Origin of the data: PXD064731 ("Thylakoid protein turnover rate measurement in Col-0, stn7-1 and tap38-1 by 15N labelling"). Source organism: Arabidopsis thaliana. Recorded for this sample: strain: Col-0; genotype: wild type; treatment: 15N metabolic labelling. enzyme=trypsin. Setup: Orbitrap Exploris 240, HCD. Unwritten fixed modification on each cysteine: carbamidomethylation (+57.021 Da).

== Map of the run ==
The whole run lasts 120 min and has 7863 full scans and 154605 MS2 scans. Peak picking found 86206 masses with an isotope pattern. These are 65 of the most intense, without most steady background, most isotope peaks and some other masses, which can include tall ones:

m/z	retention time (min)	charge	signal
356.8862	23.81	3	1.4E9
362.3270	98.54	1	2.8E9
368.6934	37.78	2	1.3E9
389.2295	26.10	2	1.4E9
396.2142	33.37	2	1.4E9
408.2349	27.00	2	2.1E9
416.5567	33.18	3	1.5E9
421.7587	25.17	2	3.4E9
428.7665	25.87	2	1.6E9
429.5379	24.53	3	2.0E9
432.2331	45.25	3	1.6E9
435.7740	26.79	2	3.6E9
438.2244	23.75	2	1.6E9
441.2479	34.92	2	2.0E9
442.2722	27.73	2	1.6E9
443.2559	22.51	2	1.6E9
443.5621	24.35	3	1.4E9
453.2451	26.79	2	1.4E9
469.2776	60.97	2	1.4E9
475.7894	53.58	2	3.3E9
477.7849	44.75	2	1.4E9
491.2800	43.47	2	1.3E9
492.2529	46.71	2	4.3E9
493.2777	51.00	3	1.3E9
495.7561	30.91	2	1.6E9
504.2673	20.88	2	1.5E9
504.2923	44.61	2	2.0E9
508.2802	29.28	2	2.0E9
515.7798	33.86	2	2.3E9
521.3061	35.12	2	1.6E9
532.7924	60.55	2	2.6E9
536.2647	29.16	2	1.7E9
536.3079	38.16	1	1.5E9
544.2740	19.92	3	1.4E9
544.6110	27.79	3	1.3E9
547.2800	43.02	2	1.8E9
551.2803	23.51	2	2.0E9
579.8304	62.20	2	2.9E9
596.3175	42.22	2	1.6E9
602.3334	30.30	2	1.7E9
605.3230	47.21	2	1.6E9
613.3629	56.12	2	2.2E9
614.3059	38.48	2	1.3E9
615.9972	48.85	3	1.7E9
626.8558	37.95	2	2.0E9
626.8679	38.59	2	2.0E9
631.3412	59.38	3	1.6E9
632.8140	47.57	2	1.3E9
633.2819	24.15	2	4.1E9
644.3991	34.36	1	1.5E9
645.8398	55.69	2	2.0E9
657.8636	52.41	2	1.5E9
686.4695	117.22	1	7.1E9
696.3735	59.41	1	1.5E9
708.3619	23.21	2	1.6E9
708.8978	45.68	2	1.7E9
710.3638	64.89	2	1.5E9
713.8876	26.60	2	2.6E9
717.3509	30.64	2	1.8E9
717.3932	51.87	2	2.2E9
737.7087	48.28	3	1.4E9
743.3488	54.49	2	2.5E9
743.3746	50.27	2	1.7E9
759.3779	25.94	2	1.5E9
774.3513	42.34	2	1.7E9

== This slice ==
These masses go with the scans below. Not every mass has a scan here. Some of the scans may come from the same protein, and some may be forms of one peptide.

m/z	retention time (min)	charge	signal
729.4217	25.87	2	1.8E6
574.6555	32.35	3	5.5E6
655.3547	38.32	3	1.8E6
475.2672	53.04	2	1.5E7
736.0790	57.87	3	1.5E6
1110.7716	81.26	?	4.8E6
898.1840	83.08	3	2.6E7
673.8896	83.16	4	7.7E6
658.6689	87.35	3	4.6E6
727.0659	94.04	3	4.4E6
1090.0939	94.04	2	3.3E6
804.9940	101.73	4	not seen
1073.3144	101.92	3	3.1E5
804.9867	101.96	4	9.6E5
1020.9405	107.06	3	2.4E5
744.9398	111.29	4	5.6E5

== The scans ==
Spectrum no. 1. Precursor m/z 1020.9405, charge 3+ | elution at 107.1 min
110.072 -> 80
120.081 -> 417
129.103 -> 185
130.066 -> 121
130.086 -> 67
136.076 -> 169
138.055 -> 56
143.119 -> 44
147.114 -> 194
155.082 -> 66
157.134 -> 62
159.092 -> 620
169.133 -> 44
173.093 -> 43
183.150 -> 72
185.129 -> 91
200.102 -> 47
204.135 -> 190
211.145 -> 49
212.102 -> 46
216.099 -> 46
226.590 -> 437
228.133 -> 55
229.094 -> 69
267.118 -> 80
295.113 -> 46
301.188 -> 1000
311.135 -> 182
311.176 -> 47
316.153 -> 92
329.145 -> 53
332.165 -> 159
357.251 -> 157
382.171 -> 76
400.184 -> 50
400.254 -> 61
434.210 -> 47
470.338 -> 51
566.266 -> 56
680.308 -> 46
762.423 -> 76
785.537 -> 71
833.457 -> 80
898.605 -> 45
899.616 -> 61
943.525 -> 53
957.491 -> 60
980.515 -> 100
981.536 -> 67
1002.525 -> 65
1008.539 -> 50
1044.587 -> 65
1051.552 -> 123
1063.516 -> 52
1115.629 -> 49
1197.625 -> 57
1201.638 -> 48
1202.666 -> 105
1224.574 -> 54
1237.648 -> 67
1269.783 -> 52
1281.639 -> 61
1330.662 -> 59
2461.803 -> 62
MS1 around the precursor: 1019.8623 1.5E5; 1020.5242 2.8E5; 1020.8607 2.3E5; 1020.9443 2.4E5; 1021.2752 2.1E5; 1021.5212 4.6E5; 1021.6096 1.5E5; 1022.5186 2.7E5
Possible identities:
1) GLLLKFLILGGGSLLTYVSATSTGEVLPIK, probability 0.90
Peak identities:
110.072 -> 80 <none>
120.081 -> 417 <Imm-F>
129.103 -> 185 <y1-H2O>
130.066 -> 121 <none>
130.086 -> 67 <y1-NH3>
136.076 -> 169 <Imm-Y>
138.055 -> 56 <none>
143.119 -> 44 <a2>
147.114 -> 194 <y1>
155.082 -> 66 <none>
157.134 -> 62 <none>
159.092 -> 620 <none>
169.133 -> 44 <none>
173.093 -> 43 <none>
183.150 -> 72 <none>
185.129 -> 91 <none>
200.102 -> 47 <none>
204.135 -> 190 <none>
211.145 -> 49 <none>
212.102 -> 46 <none>
216.099 -> 46 <none>
226.590 -> 437 <none>
228.133 -> 55 <internal-LGG>
229.094 -> 69 <none>
267.118 -> 80 <none>
295.113 -> 46 <none>
301.188 -> 1000 <none>
311.135 -> 182 <none>
311.176 -> 47 <none>
316.153 -> 92 <none>
329.145 -> 53 <none>
332.165 -> 159 <none>
357.251 -> 157 <y3>
382.171 -> 76 <none>
400.184 -> 50 <none>
400.254 -> 61 <none>
434.210 -> 47 <none>
470.338 -> 51 <y4>
566.266 -> 56 <none>
680.308 -> 46 <none>
762.423 -> 76 <none>
785.537 -> 71 <b7>
833.457 -> 80 <none>
898.605 -> 45 <b8>
899.616 -> 61 <none>
943.525 -> 53 <none>
957.491 -> 60 <none>
980.515 -> 100 <none>
981.536 -> 67 <none>
1002.525 -> 65 <none>
1008.539 -> 50 <none>
1044.587 -> 65 <y10>
1051.552 -> 123 <none>
1063.516 -> 52 <none>
1115.629 -> 49 <y11>
1197.625 -> 57 <none>
1201.638 -> 48 <none>
1202.666 -> 105 <y12>
1224.574 -> 54 <none>
1237.648 -> 67 <none>
1269.783 -> 52 <b13>
1281.639 -> 61 <none>
1330.662 -> 59 <none>
2461.803 -> 62 <none>

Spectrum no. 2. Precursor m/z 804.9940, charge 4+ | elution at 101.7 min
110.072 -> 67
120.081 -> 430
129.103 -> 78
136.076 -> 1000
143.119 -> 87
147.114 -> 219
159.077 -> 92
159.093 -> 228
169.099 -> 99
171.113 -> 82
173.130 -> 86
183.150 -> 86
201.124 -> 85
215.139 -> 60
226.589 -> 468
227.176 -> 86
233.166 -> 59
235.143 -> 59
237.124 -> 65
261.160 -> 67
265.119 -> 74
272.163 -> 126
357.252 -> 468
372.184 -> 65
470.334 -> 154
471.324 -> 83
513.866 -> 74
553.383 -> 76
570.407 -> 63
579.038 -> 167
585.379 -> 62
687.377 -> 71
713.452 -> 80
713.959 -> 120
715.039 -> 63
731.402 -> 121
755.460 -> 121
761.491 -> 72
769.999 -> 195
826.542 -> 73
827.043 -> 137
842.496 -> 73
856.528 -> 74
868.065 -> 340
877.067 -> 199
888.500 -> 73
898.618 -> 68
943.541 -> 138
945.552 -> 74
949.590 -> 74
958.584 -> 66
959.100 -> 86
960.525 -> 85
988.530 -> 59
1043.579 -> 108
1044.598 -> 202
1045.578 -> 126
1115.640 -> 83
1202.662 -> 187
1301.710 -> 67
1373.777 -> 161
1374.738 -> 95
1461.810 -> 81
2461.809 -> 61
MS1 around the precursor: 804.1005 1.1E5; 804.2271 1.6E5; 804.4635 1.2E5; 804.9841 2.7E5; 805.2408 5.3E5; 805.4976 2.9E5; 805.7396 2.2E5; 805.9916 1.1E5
Relative to scan 1, this peptide measures about 156.15 Da heavier. Shared peaks include scan 1's y1, y3, y4, y10, y11 and y12.
Possible identities:
1) RGLLLKFLILGGGSLLTYVSATSTGEVLPIK, probability 0.90
Peak identities:
110.072 -> 67 <none>
120.081 -> 430 <Imm-F>
129.103 -> 78 <y1-H2O>
136.076 -> 1000 <Imm-Y>
143.119 -> 87 <internal-GL-CO>
147.114 -> 219 <y1>
159.077 -> 92 <internal-SA>
159.093 -> 228 <none>
169.099 -> 99 <none>
171.113 -> 82 <internal-GL>
173.130 -> 86 <internal-SL-CO>
183.150 -> 86 <none>
201.124 -> 85 <internal-SL>
215.139 -> 60 <internal-LT>
226.589 -> 468 <none>
227.176 -> 86 <internal-LL>
233.166 -> 59 <internal-FL-CO>
235.143 -> 59 <none>
237.124 -> 65 <internal-TY-CO>
261.160 -> 67 <internal-FL>
265.119 -> 74 <internal-TY>
272.163 -> 126 <none>
357.252 -> 468 <y3>
372.184 -> 65 <none>
470.334 -> 154 <y4>
471.324 -> 83 <b8++>
513.866 -> 74 <none>
553.383 -> 76 <b5>
570.407 -> 63 <none>
579.038 -> 167 <none>
585.379 -> 62 <none>
687.377 -> 71 <none>
713.452 -> 80 <b14++>
713.959 -> 120 <b14++ isotope>
715.039 -> 63 <none>
731.402 -> 121 <none>
755.460 -> 121 <y7>
761.491 -> 72 <b15-NH3++>
769.999 -> 195 <b15++>
826.542 -> 73 <b16++>
827.043 -> 137 <b16++ isotope>
842.496 -> 73 <none>
856.528 -> 74 <y8>
868.065 -> 340 <b17-H2O++>
877.067 -> 199 <b17++>
888.500 -> 73 <none>
898.618 -> 68 <none>
943.541 -> 138 <y9>
945.552 -> 74 <none>
949.590 -> 74 <b18-H2O++>
958.584 -> 66 <b18++>
959.100 -> 86 <none>
960.525 -> 85 <none>
988.530 -> 59 <y20-NH3++>
1043.579 -> 108 <none>
1044.598 -> 202 <y10>
1045.578 -> 126 <none>
1115.640 -> 83 <y11>
1202.662 -> 187 <y12>
1301.710 -> 67 <y13>
1373.777 -> 161 <none>
1374.738 -> 95 <none>
1461.810 -> 81 <none>
2461.809 -> 61 <none>

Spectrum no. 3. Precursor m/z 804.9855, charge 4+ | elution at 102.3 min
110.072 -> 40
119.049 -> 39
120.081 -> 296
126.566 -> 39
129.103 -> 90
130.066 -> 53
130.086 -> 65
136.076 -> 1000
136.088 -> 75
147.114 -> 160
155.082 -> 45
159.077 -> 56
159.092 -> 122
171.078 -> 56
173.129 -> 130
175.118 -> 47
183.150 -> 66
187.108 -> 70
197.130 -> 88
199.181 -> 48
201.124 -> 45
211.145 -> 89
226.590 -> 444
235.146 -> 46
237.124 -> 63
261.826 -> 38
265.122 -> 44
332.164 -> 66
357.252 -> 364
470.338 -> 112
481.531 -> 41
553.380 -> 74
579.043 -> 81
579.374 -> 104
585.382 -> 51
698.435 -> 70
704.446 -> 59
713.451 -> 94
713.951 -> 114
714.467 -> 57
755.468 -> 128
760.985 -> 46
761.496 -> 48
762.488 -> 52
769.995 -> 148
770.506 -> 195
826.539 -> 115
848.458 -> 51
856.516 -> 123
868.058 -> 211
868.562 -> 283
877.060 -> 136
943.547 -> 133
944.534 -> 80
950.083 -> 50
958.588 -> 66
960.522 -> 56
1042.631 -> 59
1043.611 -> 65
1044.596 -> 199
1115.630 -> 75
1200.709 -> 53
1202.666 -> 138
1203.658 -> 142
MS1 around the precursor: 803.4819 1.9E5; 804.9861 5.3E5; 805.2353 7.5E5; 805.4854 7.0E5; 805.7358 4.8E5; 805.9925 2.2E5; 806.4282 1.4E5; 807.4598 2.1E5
The same precursor as scan 2. Shared peaks include that scan's y3, y4, y7, y8, y9, y10, y11 and y12.
Possible identities:
1) RGLLLKFLILGGGSLLTYVSATSTGEVLPIK, probability 0.99
Peak identities:
110.072 -> 40 <none>
119.049 -> 39 <none>
120.081 -> 296 <Imm-F>
126.566 -> 39 <none>
129.103 -> 90 <y1-H2O>
130.066 -> 53 <none>
130.086 -> 65 <y1-NH3>
136.076 -> 1000 <Imm-Y>
136.088 -> 75 <none>
147.114 -> 160 <y1>
155.082 -> 45 <none>
159.077 -> 56 <internal-SA>
159.092 -> 122 <none>
171.078 -> 56 <none>
173.129 -> 130 <internal-SL-CO>
175.118 -> 47 <none>
183.150 -> 66 <internal-LP-CO>
187.108 -> 70 <internal-VS>
197.130 -> 88 <none>
199.181 -> 48 <none>
201.124 -> 45 <internal-SL>
211.145 -> 89 <internal-LP>
226.590 -> 444 <none>
235.146 -> 46 <none>
237.124 -> 63 <none>
261.826 -> 38 <none>
265.122 -> 44 <none>
332.164 -> 66 <none>
357.252 -> 364 <y3>
470.338 -> 112 <y4>
481.531 -> 41 <none>
553.380 -> 74 <b5>
579.043 -> 81 <none>
579.374 -> 104 <none>
585.382 -> 51 <none>
698.435 -> 70 <y6>
704.446 -> 59 <b14-H2O++>
713.451 -> 94 <b14++>
713.951 -> 114 <b14++ isotope>
714.467 -> 57 <none>
755.468 -> 128 <y7>
760.985 -> 46 <b15-H2O++>
761.496 -> 48 <none>
762.488 -> 52 <none>
769.995 -> 148 <b15++>
770.506 -> 195 <none>
826.539 -> 115 <b16++>
848.458 -> 51 <none>
856.516 -> 123 <y8>
868.058 -> 211 <b17-H2O++>
868.562 -> 283 <b17-H2O++ isotope>
877.060 -> 136 <b17++>
943.547 -> 133 <y9>
944.534 -> 80 <none>
950.083 -> 50 <b18-NH3++>
958.588 -> 66 <b18++>
960.522 -> 56 <none>
1042.631 -> 59 <b20-H2O++>
1043.611 -> 65 <none>
1044.596 -> 199 <y10>
1115.630 -> 75 <y11>
1200.709 -> 53 <none>
1202.666 -> 138 <y12>
1203.658 -> 142 <none>

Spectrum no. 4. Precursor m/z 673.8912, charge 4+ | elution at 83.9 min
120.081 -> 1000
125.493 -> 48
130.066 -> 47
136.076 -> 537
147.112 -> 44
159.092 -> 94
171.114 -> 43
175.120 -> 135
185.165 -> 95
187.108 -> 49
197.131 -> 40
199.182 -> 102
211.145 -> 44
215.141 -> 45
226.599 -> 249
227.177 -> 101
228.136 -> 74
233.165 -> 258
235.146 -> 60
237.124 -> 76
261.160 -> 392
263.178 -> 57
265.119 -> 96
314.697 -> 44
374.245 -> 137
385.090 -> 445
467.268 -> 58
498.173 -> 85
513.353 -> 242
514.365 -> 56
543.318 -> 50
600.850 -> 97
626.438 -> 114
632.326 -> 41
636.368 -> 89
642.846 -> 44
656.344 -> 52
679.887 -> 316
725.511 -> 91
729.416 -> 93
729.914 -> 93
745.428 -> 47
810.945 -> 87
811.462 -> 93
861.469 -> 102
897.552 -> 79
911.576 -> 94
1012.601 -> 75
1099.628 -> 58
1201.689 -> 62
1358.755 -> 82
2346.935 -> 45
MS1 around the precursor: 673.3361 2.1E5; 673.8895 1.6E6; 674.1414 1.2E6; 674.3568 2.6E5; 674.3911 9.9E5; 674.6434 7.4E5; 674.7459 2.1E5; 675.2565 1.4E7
Possible identities:
1) FLILGGGSLLTYVSATSTGEVLPIKR, probability 0.99
Peak identities:
120.081 -> 1000 <Imm-F>
125.493 -> 48 <none>
130.066 -> 47 <none>
136.076 -> 537 <Imm-Y>
147.112 -> 44 <none>
159.092 -> 94 <none>
171.114 -> 43 <internal-LG>
175.120 -> 135 <y1>
185.165 -> 95 <none>
187.108 -> 49 <internal-VS>
197.131 -> 40 <none>
199.182 -> 102 <internal-LI-CO>
211.145 -> 44 <internal-LP>
215.141 -> 45 <internal-LT>
226.599 -> 249 <none>
227.177 -> 101 <internal-LI>
228.136 -> 74 <internal-LGG>
233.165 -> 258 <a2>
235.146 -> 60 <none>
237.124 -> 76 <internal-TY-CO>
261.160 -> 392 <b2>
263.178 -> 57 <none>
265.119 -> 96 <internal-TY>
314.697 -> 44 <none>
374.245 -> 137 <b3>
385.090 -> 445 <none>
467.268 -> 58 <none>
498.173 -> 85 <none>
513.353 -> 242 <y4>
514.365 -> 56 <none>
543.318 -> 50 <none>
600.850 -> 97 <y11++>
626.438 -> 114 <y5>
632.326 -> 41 <none>
636.368 -> 89 <y12++>
642.846 -> 44 <none>
656.344 -> 52 <none>
679.887 -> 316 <y13++>
725.511 -> 91 <y6>
729.416 -> 93 <y14++>
729.914 -> 93 <y14++ isotope>
745.428 -> 47 <b8>
810.945 -> 87 <y15++>
811.462 -> 93 <y24+++>
861.469 -> 102 <y16++>
897.552 -> 79 <none>
911.576 -> 94 <y8>
1012.601 -> 75 <y9>
1099.628 -> 58 <y10>
1201.689 -> 62 <none>
1358.755 -> 82 <y13>
2346.935 -> 45 <none>

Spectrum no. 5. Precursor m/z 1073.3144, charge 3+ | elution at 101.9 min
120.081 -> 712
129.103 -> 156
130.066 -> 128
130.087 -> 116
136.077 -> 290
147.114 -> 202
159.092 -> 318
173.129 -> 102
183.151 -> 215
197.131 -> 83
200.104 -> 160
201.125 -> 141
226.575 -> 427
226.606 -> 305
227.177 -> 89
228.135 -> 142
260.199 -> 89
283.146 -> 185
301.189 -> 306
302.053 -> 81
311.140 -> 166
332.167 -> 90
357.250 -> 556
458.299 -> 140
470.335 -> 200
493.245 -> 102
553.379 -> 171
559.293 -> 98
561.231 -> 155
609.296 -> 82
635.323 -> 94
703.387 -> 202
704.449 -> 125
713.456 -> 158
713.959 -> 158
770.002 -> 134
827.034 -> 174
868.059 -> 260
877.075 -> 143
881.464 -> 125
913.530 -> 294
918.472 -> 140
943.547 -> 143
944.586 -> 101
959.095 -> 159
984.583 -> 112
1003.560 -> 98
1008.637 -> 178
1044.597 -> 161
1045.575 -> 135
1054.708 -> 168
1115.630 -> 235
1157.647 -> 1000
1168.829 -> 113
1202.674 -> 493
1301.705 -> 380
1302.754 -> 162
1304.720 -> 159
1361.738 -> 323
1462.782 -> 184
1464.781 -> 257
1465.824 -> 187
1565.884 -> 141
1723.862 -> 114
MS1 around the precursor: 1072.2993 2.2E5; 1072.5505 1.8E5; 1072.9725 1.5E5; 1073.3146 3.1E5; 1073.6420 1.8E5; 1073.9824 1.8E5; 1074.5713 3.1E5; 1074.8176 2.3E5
Possible identities:
1) RGLLLKFLILGGGSLLTYVSATSTGEVLPIK via the M+1 peak, probability 0.90
Peak identities:
120.081 -> 712 <Imm-F>
129.103 -> 156 <y1-H2O>
130.066 -> 128 <none>
130.087 -> 116 <y1-NH3>
136.077 -> 290 <Imm-Y>
147.114 -> 202 <y1>
159.092 -> 318 <none>
173.129 -> 102 <none>
183.151 -> 215 <none>
197.131 -> 83 <none>
200.104 -> 160 <none>
201.125 -> 141 <none>
226.575 -> 427 <none>
226.606 -> 305 <none>
227.177 -> 89 <none>
228.135 -> 142 <internal-LGG>
260.199 -> 89 <y2>
283.146 -> 185 <none>
301.189 -> 306 <none>
302.053 -> 81 <none>
311.140 -> 166 <none>
332.167 -> 90 <none>
357.250 -> 556 <y3>
458.299 -> 140 <none>
470.335 -> 200 <y4>
493.245 -> 102 <none>
553.379 -> 171 <b5>
559.293 -> 98 <none>
561.231 -> 155 <none>
609.296 -> 82 <none>
635.323 -> 94 <none>
703.387 -> 202 <none>
704.449 -> 125 <b14-H2O++>
713.456 -> 158 <b14++>
713.959 -> 158 <b14++ isotope>
770.002 -> 134 <b15++>
827.034 -> 174 <none>
868.059 -> 260 <b17-H2O++>
877.075 -> 143 <b17++>
881.464 -> 125 <none>
913.530 -> 294 <none>
918.472 -> 140 <none>
943.547 -> 143 <y9>
944.586 -> 101 <none>
959.095 -> 159 <none>
984.583 -> 112 <none>
1003.560 -> 98 <none>
1008.637 -> 178 <none>
1044.597 -> 161 <y10>
1045.575 -> 135 <none>
1054.708 -> 168 <b9>
1115.630 -> 235 <y11>
1157.647 -> 1000 <none>
1168.829 -> 113 <none>
1202.674 -> 493 <y12>
1301.705 -> 380 <none>
1302.754 -> 162 <none>
1304.720 -> 159 <none>
1361.738 -> 323 <none>
1462.782 -> 184 <none>
1464.781 -> 257 <y14>
1465.824 -> 187 <none>
1565.884 -> 141 <none>
1723.862 -> 114 <none>

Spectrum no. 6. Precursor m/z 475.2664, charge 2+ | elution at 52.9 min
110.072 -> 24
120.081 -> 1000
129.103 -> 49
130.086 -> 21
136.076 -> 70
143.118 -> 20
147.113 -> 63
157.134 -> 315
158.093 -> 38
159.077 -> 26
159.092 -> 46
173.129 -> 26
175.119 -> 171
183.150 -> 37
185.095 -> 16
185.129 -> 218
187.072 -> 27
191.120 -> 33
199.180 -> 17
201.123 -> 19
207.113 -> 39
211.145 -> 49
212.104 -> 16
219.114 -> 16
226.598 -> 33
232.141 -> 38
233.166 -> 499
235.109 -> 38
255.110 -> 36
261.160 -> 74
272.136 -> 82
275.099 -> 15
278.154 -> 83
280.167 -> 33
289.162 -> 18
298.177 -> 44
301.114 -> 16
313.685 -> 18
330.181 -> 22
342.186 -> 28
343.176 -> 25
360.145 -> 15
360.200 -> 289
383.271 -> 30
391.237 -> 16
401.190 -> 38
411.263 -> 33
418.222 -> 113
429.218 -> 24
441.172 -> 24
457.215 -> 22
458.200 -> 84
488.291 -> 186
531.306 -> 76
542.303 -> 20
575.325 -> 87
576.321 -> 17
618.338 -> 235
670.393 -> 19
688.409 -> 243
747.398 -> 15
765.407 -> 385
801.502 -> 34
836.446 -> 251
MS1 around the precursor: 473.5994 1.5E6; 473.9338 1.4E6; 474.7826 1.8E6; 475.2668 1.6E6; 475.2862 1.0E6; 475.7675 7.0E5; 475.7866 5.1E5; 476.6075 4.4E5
Possible identities:
1) IAFSIWGR, probability 0.99
Peak identities:
110.072 -> 24 <none>
120.081 -> 1000 <Imm-F>
129.103 -> 49 <none>
130.086 -> 21 <none>
136.076 -> 70 <none>
143.118 -> 20 <none>
147.113 -> 63 <none>
157.134 -> 315 <a2>
158.093 -> 38 <y1-NH3>
159.077 -> 26 <none>
159.092 -> 46 <Imm-W>
173.129 -> 26 <internal-SI-CO>
175.119 -> 171 <y1>
183.150 -> 37 <none>
185.095 -> 16 <none>
185.129 -> 218 <b2>
187.072 -> 27 <none>
191.120 -> 33 <internal-AF-CO>
199.180 -> 17 <none>
201.123 -> 19 <internal-SI>
207.113 -> 39 <internal-FS-CO>
211.145 -> 49 <none>
212.104 -> 16 <none>
219.114 -> 16 <internal-AF>
226.598 -> 33 <none>
232.141 -> 38 <y2>
233.166 -> 499 <none>
235.109 -> 38 <internal-FS>
255.110 -> 36 <none>
261.160 -> 74 <none>
272.136 -> 82 <none>
275.099 -> 15 <none>
278.154 -> 83 <none>
280.167 -> 33 <none>
289.162 -> 18 <none>
298.177 -> 44 <none>
301.114 -> 16 <none>
313.685 -> 18 <none>
330.181 -> 22 <none>
342.186 -> 28 <none>
343.176 -> 25 <none>
360.145 -> 15 <none>
360.200 -> 289 <none>
383.271 -> 30 <none>
391.237 -> 16 <none>
401.190 -> 38 <y3-NH3>
411.263 -> 33 <none>
418.222 -> 113 <y3>
429.218 -> 24 <none>
441.172 -> 24 <none>
457.215 -> 22 <none>
458.200 -> 84 <none>
488.291 -> 186 <none>
531.306 -> 76 <y4>
542.303 -> 20 <none>
575.325 -> 87 <none>
576.321 -> 17 <none>
618.338 -> 235 <y5>
670.393 -> 19 <none>
688.409 -> 243 <none>
747.398 -> 15 <y6-H2O>
765.407 -> 385 <y6>
801.502 -> 34 <none>
836.446 -> 251 <y7>

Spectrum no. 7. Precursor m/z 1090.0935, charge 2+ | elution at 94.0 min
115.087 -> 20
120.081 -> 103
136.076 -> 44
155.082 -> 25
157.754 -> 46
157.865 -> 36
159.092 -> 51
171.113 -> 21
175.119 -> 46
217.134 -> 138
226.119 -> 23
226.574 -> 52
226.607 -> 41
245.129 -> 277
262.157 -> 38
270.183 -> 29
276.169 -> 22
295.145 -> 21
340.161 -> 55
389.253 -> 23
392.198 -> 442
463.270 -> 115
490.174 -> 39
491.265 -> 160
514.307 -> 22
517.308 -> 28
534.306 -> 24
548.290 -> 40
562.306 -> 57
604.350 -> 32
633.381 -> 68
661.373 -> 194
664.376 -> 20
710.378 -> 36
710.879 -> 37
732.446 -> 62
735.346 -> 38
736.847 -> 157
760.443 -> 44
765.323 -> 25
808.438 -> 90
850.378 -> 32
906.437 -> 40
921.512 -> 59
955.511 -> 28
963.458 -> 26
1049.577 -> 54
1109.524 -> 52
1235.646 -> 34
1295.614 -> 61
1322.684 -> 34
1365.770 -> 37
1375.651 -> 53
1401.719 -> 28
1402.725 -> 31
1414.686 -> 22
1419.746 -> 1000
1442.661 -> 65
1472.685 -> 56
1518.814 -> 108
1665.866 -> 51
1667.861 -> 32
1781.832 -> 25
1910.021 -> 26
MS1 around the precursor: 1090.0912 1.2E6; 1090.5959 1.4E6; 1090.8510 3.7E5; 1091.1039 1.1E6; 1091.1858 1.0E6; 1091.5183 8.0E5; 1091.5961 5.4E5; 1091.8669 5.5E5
Possible identities:
1) LGVPFFVPSWQIGSFGAITR, probability 0.99
Peak identities:
115.087 -> 20 <none>
120.081 -> 103 <Imm-F>
136.076 -> 44 <none>
155.082 -> 25 <none>
157.754 -> 46 <none>
157.865 -> 36 <none>
159.092 -> 51 <Imm-W>
171.113 -> 21 <b2>
175.119 -> 46 <y1>
217.134 -> 138 <internal-PF-CO>
226.119 -> 23 <none>
226.574 -> 52 <none>
226.607 -> 41 <none>
245.129 -> 277 <internal-PF>
262.157 -> 38 <none>
270.183 -> 29 <b3>
276.169 -> 22 <y2>
295.145 -> 21 <internal-FF>
340.161 -> 55 <none>
389.253 -> 23 <y3>
392.198 -> 442 <internal-PFF>
463.270 -> 115 <none>
490.174 -> 39 <none>
491.265 -> 160 <internal-VPFF>
514.307 -> 22 <b5>
517.308 -> 28 <y5>
534.306 -> 24 <none>
548.290 -> 40 <none>
562.306 -> 57 <none>
604.350 -> 32 <none>
633.381 -> 68 <a6>
661.373 -> 194 <b6>
664.376 -> 20 <y6>
710.378 -> 36 <y13++>
710.879 -> 37 <y13++ isotope>
732.446 -> 62 <a7>
735.346 -> 38 <none>
736.847 -> 157 <none>
760.443 -> 44 <b7>
765.323 -> 25 <none>
808.438 -> 90 <y8>
850.378 -> 32 <none>
906.437 -> 40 <none>
921.512 -> 59 <y9>
955.511 -> 28 <y17++>
963.458 -> 26 <none>
1049.577 -> 54 <y10>
1109.524 -> 52 <none>
1235.646 -> 34 <y11>
1295.614 -> 61 <none>
1322.684 -> 34 <y12>
1365.770 -> 37 <none>
1375.651 -> 53 <none>
1401.719 -> 28 <y13-H2O>
1402.725 -> 31 <y13-NH3>
1414.686 -> 22 <none>
1419.746 -> 1000 <y13>
1442.661 -> 65 <none>
1472.685 -> 56 <none>
1518.814 -> 108 <y14>
1665.866 -> 51 <y15>
1667.861 -> 32 <none>
1781.832 -> 25 <none>
1910.021 -> 26 <y17>
Likely also present: QVQDDGDRLVWFPGANPPEWLDGSMIGDR (3+), giving y7 735.346, y8 850.378, y9 963.458, y13 1472.685

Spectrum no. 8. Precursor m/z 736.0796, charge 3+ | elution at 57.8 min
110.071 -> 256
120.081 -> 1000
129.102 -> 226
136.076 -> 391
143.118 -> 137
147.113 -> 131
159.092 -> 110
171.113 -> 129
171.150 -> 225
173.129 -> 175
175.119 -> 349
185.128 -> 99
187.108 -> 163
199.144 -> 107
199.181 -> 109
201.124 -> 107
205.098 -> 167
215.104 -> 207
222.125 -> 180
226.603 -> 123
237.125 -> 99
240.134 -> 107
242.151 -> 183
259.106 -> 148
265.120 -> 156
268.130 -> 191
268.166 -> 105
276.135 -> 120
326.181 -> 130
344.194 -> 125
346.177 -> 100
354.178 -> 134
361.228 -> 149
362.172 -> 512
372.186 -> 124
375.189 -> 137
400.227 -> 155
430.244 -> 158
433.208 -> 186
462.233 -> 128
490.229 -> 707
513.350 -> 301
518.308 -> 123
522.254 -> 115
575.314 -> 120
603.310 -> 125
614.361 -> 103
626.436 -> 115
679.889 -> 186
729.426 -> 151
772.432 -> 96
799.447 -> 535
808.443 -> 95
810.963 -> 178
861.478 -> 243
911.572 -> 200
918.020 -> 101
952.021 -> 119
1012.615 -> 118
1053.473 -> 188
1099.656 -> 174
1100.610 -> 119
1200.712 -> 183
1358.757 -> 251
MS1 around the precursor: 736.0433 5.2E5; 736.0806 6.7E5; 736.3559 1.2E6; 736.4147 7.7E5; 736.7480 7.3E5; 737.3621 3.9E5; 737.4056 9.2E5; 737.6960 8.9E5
Against scan 4, the neutral mass is about 486.32 Da lighter. The peaks in common include scan 4's y5, y8, y9, y13, y13++, y14++, y15++ and y16++. Shifted by that mass: that scan's b8 to 259.106 (b4 here).
Possible identities:
1) GGGSLLTYVSATSTGEVLPIKR, probability 0.99
Peak identities:
110.071 -> 256 <none>
120.081 -> 1000 <none>
129.102 -> 226 <none>
136.076 -> 391 <Imm-Y>
143.118 -> 137 <none>
147.113 -> 131 <none>
159.092 -> 110 <none>
171.113 -> 129 <none>
171.150 -> 225 <none>
173.129 -> 175 <none>
175.119 -> 349 <y1>
185.128 -> 99 <none>
187.108 -> 163 <none>
199.144 -> 107 <none>
199.181 -> 109 <none>
201.124 -> 107 <none>
205.098 -> 167 <none>
215.104 -> 207 <none>
222.125 -> 180 <none>
226.603 -> 123 <none>
237.125 -> 99 <none>
240.134 -> 107 <none>
242.151 -> 183 <none>
259.106 -> 148 <b4>
265.120 -> 156 <none>
268.130 -> 191 <none>
268.166 -> 105 <none>
276.135 -> 120 <none>
326.181 -> 130 <none>
344.194 -> 125 <a5>
346.177 -> 100 <none>
354.178 -> 134 <b5-H2O>
361.228 -> 149 <none>
362.172 -> 512 <none>
372.186 -> 124 <b5>
375.189 -> 137 <none>
400.227 -> 155 <none>
430.244 -> 158 <none>
433.208 -> 186 <none>
462.233 -> 128 <none>
490.229 -> 707 <none>
513.350 -> 301 <y4>
518.308 -> 123 <none>
522.254 -> 115 <none>
575.314 -> 120 <none>
603.310 -> 125 <none>
614.361 -> 103 <none>
626.436 -> 115 <y5>
679.889 -> 186 <y13++>
729.426 -> 151 <y14++>
772.432 -> 96 <none>
799.447 -> 535 <none>
808.443 -> 95 <none>
810.963 -> 178 <y15++>
861.478 -> 243 <y16++>
911.572 -> 200 <y8>
918.020 -> 101 <y17++>
952.021 -> 119 <none>
1012.615 -> 118 <y9>
1053.473 -> 188 <none>
1099.656 -> 174 <y10>
1100.610 -> 119 <none>
1200.712 -> 183 <y11>
1358.757 -> 251 <y13>

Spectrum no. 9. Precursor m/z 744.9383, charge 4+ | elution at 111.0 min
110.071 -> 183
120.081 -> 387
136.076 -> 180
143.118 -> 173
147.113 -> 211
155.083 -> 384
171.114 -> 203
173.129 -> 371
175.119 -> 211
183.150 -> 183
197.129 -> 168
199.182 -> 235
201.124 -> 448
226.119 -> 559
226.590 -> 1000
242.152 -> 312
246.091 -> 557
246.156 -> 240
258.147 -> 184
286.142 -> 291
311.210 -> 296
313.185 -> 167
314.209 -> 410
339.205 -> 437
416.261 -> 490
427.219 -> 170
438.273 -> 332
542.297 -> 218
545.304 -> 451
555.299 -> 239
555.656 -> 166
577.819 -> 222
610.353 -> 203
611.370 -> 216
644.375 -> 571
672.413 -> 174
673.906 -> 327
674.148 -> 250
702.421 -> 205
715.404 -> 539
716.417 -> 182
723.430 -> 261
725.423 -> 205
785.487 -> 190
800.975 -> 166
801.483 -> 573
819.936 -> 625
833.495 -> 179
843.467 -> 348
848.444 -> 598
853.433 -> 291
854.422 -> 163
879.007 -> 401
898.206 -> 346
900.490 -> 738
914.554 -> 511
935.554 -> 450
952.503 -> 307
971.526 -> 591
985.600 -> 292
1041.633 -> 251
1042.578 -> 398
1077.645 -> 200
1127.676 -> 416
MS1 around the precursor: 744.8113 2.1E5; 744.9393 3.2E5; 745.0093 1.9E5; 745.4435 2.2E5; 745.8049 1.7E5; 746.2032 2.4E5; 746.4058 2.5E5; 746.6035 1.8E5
Possible identities:
1) DGLPGALVTALVLGVHELGHILVANSLGIK, probability 0.90
Peak identities:
110.071 -> 183 <Imm-H>
120.081 -> 387 <none>
136.076 -> 180 <none>
143.118 -> 173 <none>
147.113 -> 211 <y1>
155.083 -> 384 <none>
171.114 -> 203 <none>
173.129 -> 371 <none>
175.119 -> 211 <none>
183.150 -> 183 <none>
197.129 -> 168 <none>
199.182 -> 235 <none>
201.124 -> 448 <none>
226.119 -> 559 <internal-PGA>
226.590 -> 1000 <none>
242.152 -> 312 <internal-GAL>
246.091 -> 557 <none>
246.156 -> 240 <none>
258.147 -> 184 <a3>
286.142 -> 291 <b3>
311.210 -> 296 <none>
313.185 -> 167 <none>
314.209 -> 410 <internal-LVT>
339.205 -> 437 <internal-LPGA>
416.261 -> 490 <none>
427.219 -> 170 <none>
438.273 -> 332 <internal-PGALV>
542.297 -> 218 <none>
545.304 -> 451 <none>
555.299 -> 239 <none>
555.656 -> 166 <none>
577.819 -> 222 <none>
610.353 -> 203 <none>
611.370 -> 216 <y12++>
644.375 -> 571 <none>
672.413 -> 174 <none>
673.906 -> 327 <none>
674.148 -> 250 <none>
702.421 -> 205 <y7>
715.404 -> 539 <none>
716.417 -> 182 <none>
723.430 -> 261 <y14-H2O++>
725.423 -> 205 <none>
785.487 -> 190 <none>
800.975 -> 166 <y15++>
801.483 -> 573 <y8>
819.936 -> 625 <none>
833.495 -> 179 <none>
843.467 -> 348 <none>
848.444 -> 598 <none>
853.433 -> 291 <none>
854.422 -> 163 <none>
879.007 -> 401 <y17++>
898.206 -> 346 <none>
900.490 -> 738 <none>
914.554 -> 511 <y9>
935.554 -> 450 <y18++>
952.503 -> 307 <none>
971.526 -> 591 <none>
985.600 -> 292 <none>
1041.633 -> 251 <y20++>
1042.578 -> 398 <none>
1077.645 -> 200 <none>
1127.676 -> 416 <y22++>

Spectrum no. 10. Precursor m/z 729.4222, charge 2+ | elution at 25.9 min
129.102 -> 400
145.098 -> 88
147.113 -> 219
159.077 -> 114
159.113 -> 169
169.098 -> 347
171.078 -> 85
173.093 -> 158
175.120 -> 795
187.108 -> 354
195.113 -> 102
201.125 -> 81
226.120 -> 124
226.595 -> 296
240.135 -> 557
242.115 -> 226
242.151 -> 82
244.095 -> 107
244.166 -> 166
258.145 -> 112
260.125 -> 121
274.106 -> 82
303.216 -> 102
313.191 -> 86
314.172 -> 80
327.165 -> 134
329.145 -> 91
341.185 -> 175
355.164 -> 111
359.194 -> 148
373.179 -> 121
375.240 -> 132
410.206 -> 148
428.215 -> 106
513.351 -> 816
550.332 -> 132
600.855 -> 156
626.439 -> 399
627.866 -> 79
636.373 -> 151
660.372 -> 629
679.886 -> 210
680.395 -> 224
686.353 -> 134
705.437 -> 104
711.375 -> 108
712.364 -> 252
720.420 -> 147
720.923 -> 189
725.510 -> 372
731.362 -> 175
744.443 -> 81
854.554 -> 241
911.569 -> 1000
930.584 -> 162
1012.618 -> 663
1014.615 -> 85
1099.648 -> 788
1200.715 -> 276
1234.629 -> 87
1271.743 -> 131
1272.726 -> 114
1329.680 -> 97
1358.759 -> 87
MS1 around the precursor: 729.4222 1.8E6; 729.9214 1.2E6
Relative to scan 8, this peptide measures about 748.39 Da lighter. Recurring here: that scan's y4, y5, y8, y9, y10, y11, y13 and y13++.
Possible identities:
1) VSATSTGEVLPIKR, probability 0.99
Peak identities:
129.102 -> 400 <none>
145.098 -> 88 <internal-AT-CO>
147.113 -> 219 <none>
159.077 -> 114 <internal-SA>
159.113 -> 169 <a2>
169.098 -> 347 <b2-H2O>
171.078 -> 85 <none>
173.093 -> 158 <internal-AT>
175.120 -> 795 <y1>
187.108 -> 354 <b2>
195.113 -> 102 <none>
201.125 -> 81 <none>
226.120 -> 124 <none>
226.595 -> 296 <none>
240.135 -> 557 <b3-H2O>
242.115 -> 226 <internal-SAT-H2O>
242.151 -> 82 <none>
244.095 -> 107 <none>
244.166 -> 166 <none>
258.145 -> 112 <b3>
260.125 -> 121 <internal-SAT>
274.106 -> 82 <none>
303.216 -> 102 <y2>
313.191 -> 86 <none>
314.172 -> 80 <none>
327.165 -> 134 <none>
329.145 -> 91 <none>
341.185 -> 175 <b4-H2O>
355.164 -> 111 <none>
359.194 -> 148 <b4>
373.179 -> 121 <none>
375.240 -> 132 <none>
410.206 -> 148 <none>
428.215 -> 106 <b5-H2O>
513.351 -> 816 <y4>
550.332 -> 132 <y10++>
600.855 -> 156 <y11++>
626.439 -> 399 <y5>
627.866 -> 79 <y12-NH3++>
636.373 -> 151 <y12++>
660.372 -> 629 <none>
679.886 -> 210 <y13++>
680.395 -> 224 <none>
686.353 -> 134 <none>
705.437 -> 104 <none>
711.375 -> 108 <none>
712.364 -> 252 <none>
720.420 -> 147 <p-H2O++>
720.923 -> 189 <p-H2O++ isotope>
725.510 -> 372 <y6>
731.362 -> 175 <none>
744.443 -> 81 <none>
854.554 -> 241 <y7>
911.569 -> 1000 <y8>
930.584 -> 162 <none>
1012.618 -> 663 <y9>
1014.615 -> 85 <none>
1099.648 -> 788 <y10>
1200.715 -> 276 <y11>
1234.629 -> 87 <none>
1271.743 -> 131 <y12>
1272.726 -> 114 <none>
1329.680 -> 97 <none>
1358.759 -> 87 <y13>

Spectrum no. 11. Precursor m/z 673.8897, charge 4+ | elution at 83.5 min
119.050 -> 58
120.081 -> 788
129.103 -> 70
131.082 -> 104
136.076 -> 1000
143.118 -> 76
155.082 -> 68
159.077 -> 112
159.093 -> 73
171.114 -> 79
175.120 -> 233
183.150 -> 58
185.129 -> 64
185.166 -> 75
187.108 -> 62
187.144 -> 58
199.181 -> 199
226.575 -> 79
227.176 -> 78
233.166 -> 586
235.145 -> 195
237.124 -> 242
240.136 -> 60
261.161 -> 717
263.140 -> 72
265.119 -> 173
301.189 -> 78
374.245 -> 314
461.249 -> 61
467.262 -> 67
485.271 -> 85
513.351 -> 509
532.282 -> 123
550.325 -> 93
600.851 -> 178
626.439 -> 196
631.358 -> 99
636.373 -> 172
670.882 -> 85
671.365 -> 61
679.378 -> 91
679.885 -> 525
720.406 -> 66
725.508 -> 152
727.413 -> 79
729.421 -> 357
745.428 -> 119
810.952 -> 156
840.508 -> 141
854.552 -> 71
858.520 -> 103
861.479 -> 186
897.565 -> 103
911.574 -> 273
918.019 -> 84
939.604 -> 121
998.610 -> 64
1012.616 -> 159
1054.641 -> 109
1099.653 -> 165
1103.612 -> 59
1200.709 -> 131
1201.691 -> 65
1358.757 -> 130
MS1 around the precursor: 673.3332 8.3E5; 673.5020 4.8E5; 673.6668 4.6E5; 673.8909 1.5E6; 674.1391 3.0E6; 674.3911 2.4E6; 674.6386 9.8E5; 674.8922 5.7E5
The same precursor as scan 4 and at about the same time. Shared peaks include scan 4's y10, y11++, y12++, y13, y13++, y14++, y15++ and y16++.
Possible identities:
1) FLILGGGSLLTYVSATSTGEVLPIKR, probability 0.99
Peak identities:
119.050 -> 58 <none>
120.081 -> 788 <Imm-F>
129.103 -> 70 <none>
131.082 -> 104 <internal-SA-CO>
136.076 -> 1000 <Imm-Y>
143.118 -> 76 <internal-LG-CO>
155.082 -> 68 <none>
159.077 -> 112 <internal-SA>
159.093 -> 73 <none>
171.114 -> 79 <internal-LG>
175.120 -> 233 <y1>
183.150 -> 58 <none>
185.129 -> 64 <none>
185.166 -> 75 <none>
187.108 -> 62 <internal-VS>
187.144 -> 58 <none>
199.181 -> 199 <internal-LI-CO>
226.575 -> 79 <none>
227.176 -> 78 <internal-LI>
233.166 -> 586 <a2>
235.145 -> 195 <internal-YV-CO>
237.124 -> 242 <internal-TY-CO>
240.136 -> 60 <none>
261.161 -> 717 <b2>
263.140 -> 72 <internal-YV>
265.119 -> 173 <internal-TY>
301.189 -> 78 <none>
374.245 -> 314 <b3>
461.249 -> 61 <none>
467.262 -> 67 <none>
485.271 -> 85 <none>
513.351 -> 509 <y4>
532.282 -> 123 <none>
550.325 -> 93 <y10++>
600.851 -> 178 <y11++>
626.439 -> 196 <y5>
631.358 -> 99 <none>
636.373 -> 172 <y12++>
670.882 -> 85 <y13-H2O++>
671.365 -> 61 <y13-NH3++>
679.378 -> 91 <none>
679.885 -> 525 <y13++>
720.406 -> 66 <y14-H2O++>
725.508 -> 152 <y6>
727.413 -> 79 <b8-H2O>
729.421 -> 357 <y14++>
745.428 -> 119 <b8>
810.952 -> 156 <y15++>
840.508 -> 141 <b9-H2O>
854.552 -> 71 <y7>
858.520 -> 103 <b9>
861.479 -> 186 <y16++>
897.565 -> 103 <none>
911.574 -> 273 <y8>
918.019 -> 84 <y17++>
939.604 -> 121 <none>
998.610 -> 64 <none>
1012.616 -> 159 <y9>
1054.641 -> 109 <b11-H2O>
1099.653 -> 165 <y10>
1103.612 -> 59 <y22++>
1200.709 -> 131 <y11>
1201.691 -> 65 <none>
1358.757 -> 130 <y13>

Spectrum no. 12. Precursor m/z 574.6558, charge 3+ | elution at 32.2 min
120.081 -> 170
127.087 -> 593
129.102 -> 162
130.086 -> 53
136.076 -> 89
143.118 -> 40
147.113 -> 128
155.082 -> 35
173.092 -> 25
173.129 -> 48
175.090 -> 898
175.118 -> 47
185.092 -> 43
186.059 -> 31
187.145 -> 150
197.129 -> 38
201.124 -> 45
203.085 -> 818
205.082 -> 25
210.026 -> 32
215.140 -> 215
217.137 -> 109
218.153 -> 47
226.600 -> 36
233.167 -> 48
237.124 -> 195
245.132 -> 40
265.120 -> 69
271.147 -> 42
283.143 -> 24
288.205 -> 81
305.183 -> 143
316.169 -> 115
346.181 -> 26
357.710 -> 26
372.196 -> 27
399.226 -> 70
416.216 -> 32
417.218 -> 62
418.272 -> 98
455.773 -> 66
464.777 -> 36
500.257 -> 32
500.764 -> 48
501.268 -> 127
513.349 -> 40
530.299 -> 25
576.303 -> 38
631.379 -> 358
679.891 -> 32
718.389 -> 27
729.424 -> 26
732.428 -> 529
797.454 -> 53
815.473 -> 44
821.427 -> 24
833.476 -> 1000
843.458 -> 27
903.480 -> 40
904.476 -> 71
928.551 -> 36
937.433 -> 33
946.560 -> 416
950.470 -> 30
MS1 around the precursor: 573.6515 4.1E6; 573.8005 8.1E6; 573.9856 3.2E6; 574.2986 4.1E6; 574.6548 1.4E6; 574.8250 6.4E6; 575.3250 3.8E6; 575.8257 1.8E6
Possible identities: no reliable match

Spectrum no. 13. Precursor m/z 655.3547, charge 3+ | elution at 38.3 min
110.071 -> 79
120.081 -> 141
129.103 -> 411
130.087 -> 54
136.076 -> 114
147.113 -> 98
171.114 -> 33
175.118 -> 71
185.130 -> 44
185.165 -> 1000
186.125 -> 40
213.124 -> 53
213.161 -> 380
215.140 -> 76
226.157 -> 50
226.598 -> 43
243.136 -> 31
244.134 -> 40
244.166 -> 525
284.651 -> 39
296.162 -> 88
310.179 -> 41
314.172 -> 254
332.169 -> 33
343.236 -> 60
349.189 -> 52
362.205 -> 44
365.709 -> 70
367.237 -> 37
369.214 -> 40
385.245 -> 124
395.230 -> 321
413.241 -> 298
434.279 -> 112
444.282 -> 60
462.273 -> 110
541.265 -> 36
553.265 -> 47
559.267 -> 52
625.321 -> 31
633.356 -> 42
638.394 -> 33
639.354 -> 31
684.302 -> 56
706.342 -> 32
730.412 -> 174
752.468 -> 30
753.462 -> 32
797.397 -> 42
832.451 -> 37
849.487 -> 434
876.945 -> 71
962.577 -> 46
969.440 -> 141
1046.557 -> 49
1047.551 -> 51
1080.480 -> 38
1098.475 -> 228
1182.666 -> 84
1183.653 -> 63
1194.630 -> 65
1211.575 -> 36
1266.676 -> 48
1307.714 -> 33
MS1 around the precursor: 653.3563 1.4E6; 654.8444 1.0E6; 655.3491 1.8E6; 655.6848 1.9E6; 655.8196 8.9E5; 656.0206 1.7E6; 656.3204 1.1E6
Possible identities:
1) VISDDKLFGGTTPGTITNK, probability 0.90
Peak identities:
110.071 -> 79 <none>
120.081 -> 141 <Imm-F>
129.103 -> 411 <y1-H2O>
130.087 -> 54 <y1-NH3>
136.076 -> 114 <none>
147.113 -> 98 <y1>
171.114 -> 33 <none>
175.118 -> 71 <none>
185.130 -> 44 <none>
185.165 -> 1000 <a2>
186.125 -> 40 <none>
213.124 -> 53 <none>
213.161 -> 380 <b2>
215.140 -> 76 <none>
226.157 -> 50 <none>
226.598 -> 43 <none>
243.136 -> 31 <none>
244.134 -> 40 <none>
244.166 -> 525 <none>
284.651 -> 39 <none>
296.162 -> 88 <none>
310.179 -> 41 <none>
314.172 -> 254 <none>
332.169 -> 33 <none>
343.236 -> 60 <none>
349.189 -> 52 <none>
362.205 -> 44 <y3>
365.709 -> 70 <y7++>
367.237 -> 37 <none>
369.214 -> 40 <internal-PGTI>
385.245 -> 124 <none>
395.230 -> 321 <none>
413.241 -> 298 <none>
434.279 -> 112 <none>
444.282 -> 60 <none>
462.273 -> 110 <none>
541.265 -> 36 <none>
553.265 -> 47 <none>
559.267 -> 52 <none>
625.321 -> 31 <none>
633.356 -> 42 <y6>
638.394 -> 33 <none>
639.354 -> 31 <none>
684.302 -> 56 <none>
706.342 -> 32 <none>
730.412 -> 174 <y7>
752.468 -> 30 <none>
753.462 -> 32 <none>
797.397 -> 42 <none>
832.451 -> 37 <none>
849.487 -> 434 <none>
876.945 -> 71 <none>
962.577 -> 46 <none>
969.440 -> 141 <none>
1046.557 -> 49 <y11>
1047.551 -> 51 <none>
1080.480 -> 38 <none>
1098.475 -> 228 <none>
1182.666 -> 84 <none>
1183.653 -> 63 <none>
1194.630 -> 65 <none>
1211.575 -> 36 <none>
1266.676 -> 48 <none>
1307.714 -> 33 <none>

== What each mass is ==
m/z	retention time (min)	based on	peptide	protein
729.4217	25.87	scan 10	VSATSTGEVLPIKR	PSAH1
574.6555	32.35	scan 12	unassigned	-
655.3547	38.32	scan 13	VISDDKLFGGTTPGTITNK	ATOZI1
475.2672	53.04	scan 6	IAFSIWGR	EGY2
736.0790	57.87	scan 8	GGGSLLTYVSATSTGEVLPIKR	PSAH1
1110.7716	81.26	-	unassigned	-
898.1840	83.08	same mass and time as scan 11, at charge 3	FLILGGGSLLTYVSATSTGEVLPIKR	PSAH1
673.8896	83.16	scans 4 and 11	FLILGGGSLLTYVSATSTGEVLPIKR	PSAH1
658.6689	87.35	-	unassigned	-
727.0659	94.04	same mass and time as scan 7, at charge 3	LGVPFFVPSWQIGSFGAITR	EGY2
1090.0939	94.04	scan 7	LGVPFFVPSWQIGSFGAITR	EGY2
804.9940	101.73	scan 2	RGLLLKFLILGGGSLLTYVSATSTGEVLPIK	PSAH1
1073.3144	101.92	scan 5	RGLLLKFLILGGGSLLTYVSATSTGEVLPIK via the M+1 peak	PSAH1
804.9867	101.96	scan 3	RGLLLKFLILGGGSLLTYVSATSTGEVLPIK	PSAH1
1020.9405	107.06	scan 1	GLLLKFLILGGGSLLTYVSATSTGEVLPIK	PSAH1
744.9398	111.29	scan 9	DGLPGALVTALVLGVHELGHILVANSLGIK	EGY2

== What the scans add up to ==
- Scans 1, 2, 3, 4, 5, 8, 10 and 11: 5 peptides of Photosystem I reaction center subunit VI-1, chloroplastic (PSAH1, Q9SUI7). These scans cover residues 100-131 of its 145 residues.
- Scans 6, 7 and 9: 3 peptides of Probable zinc metalloprotease EGY2, chloroplastic (EGY2, Q9FFK3). These scans cover residues 309-358 and 464-471 of its 556 residues.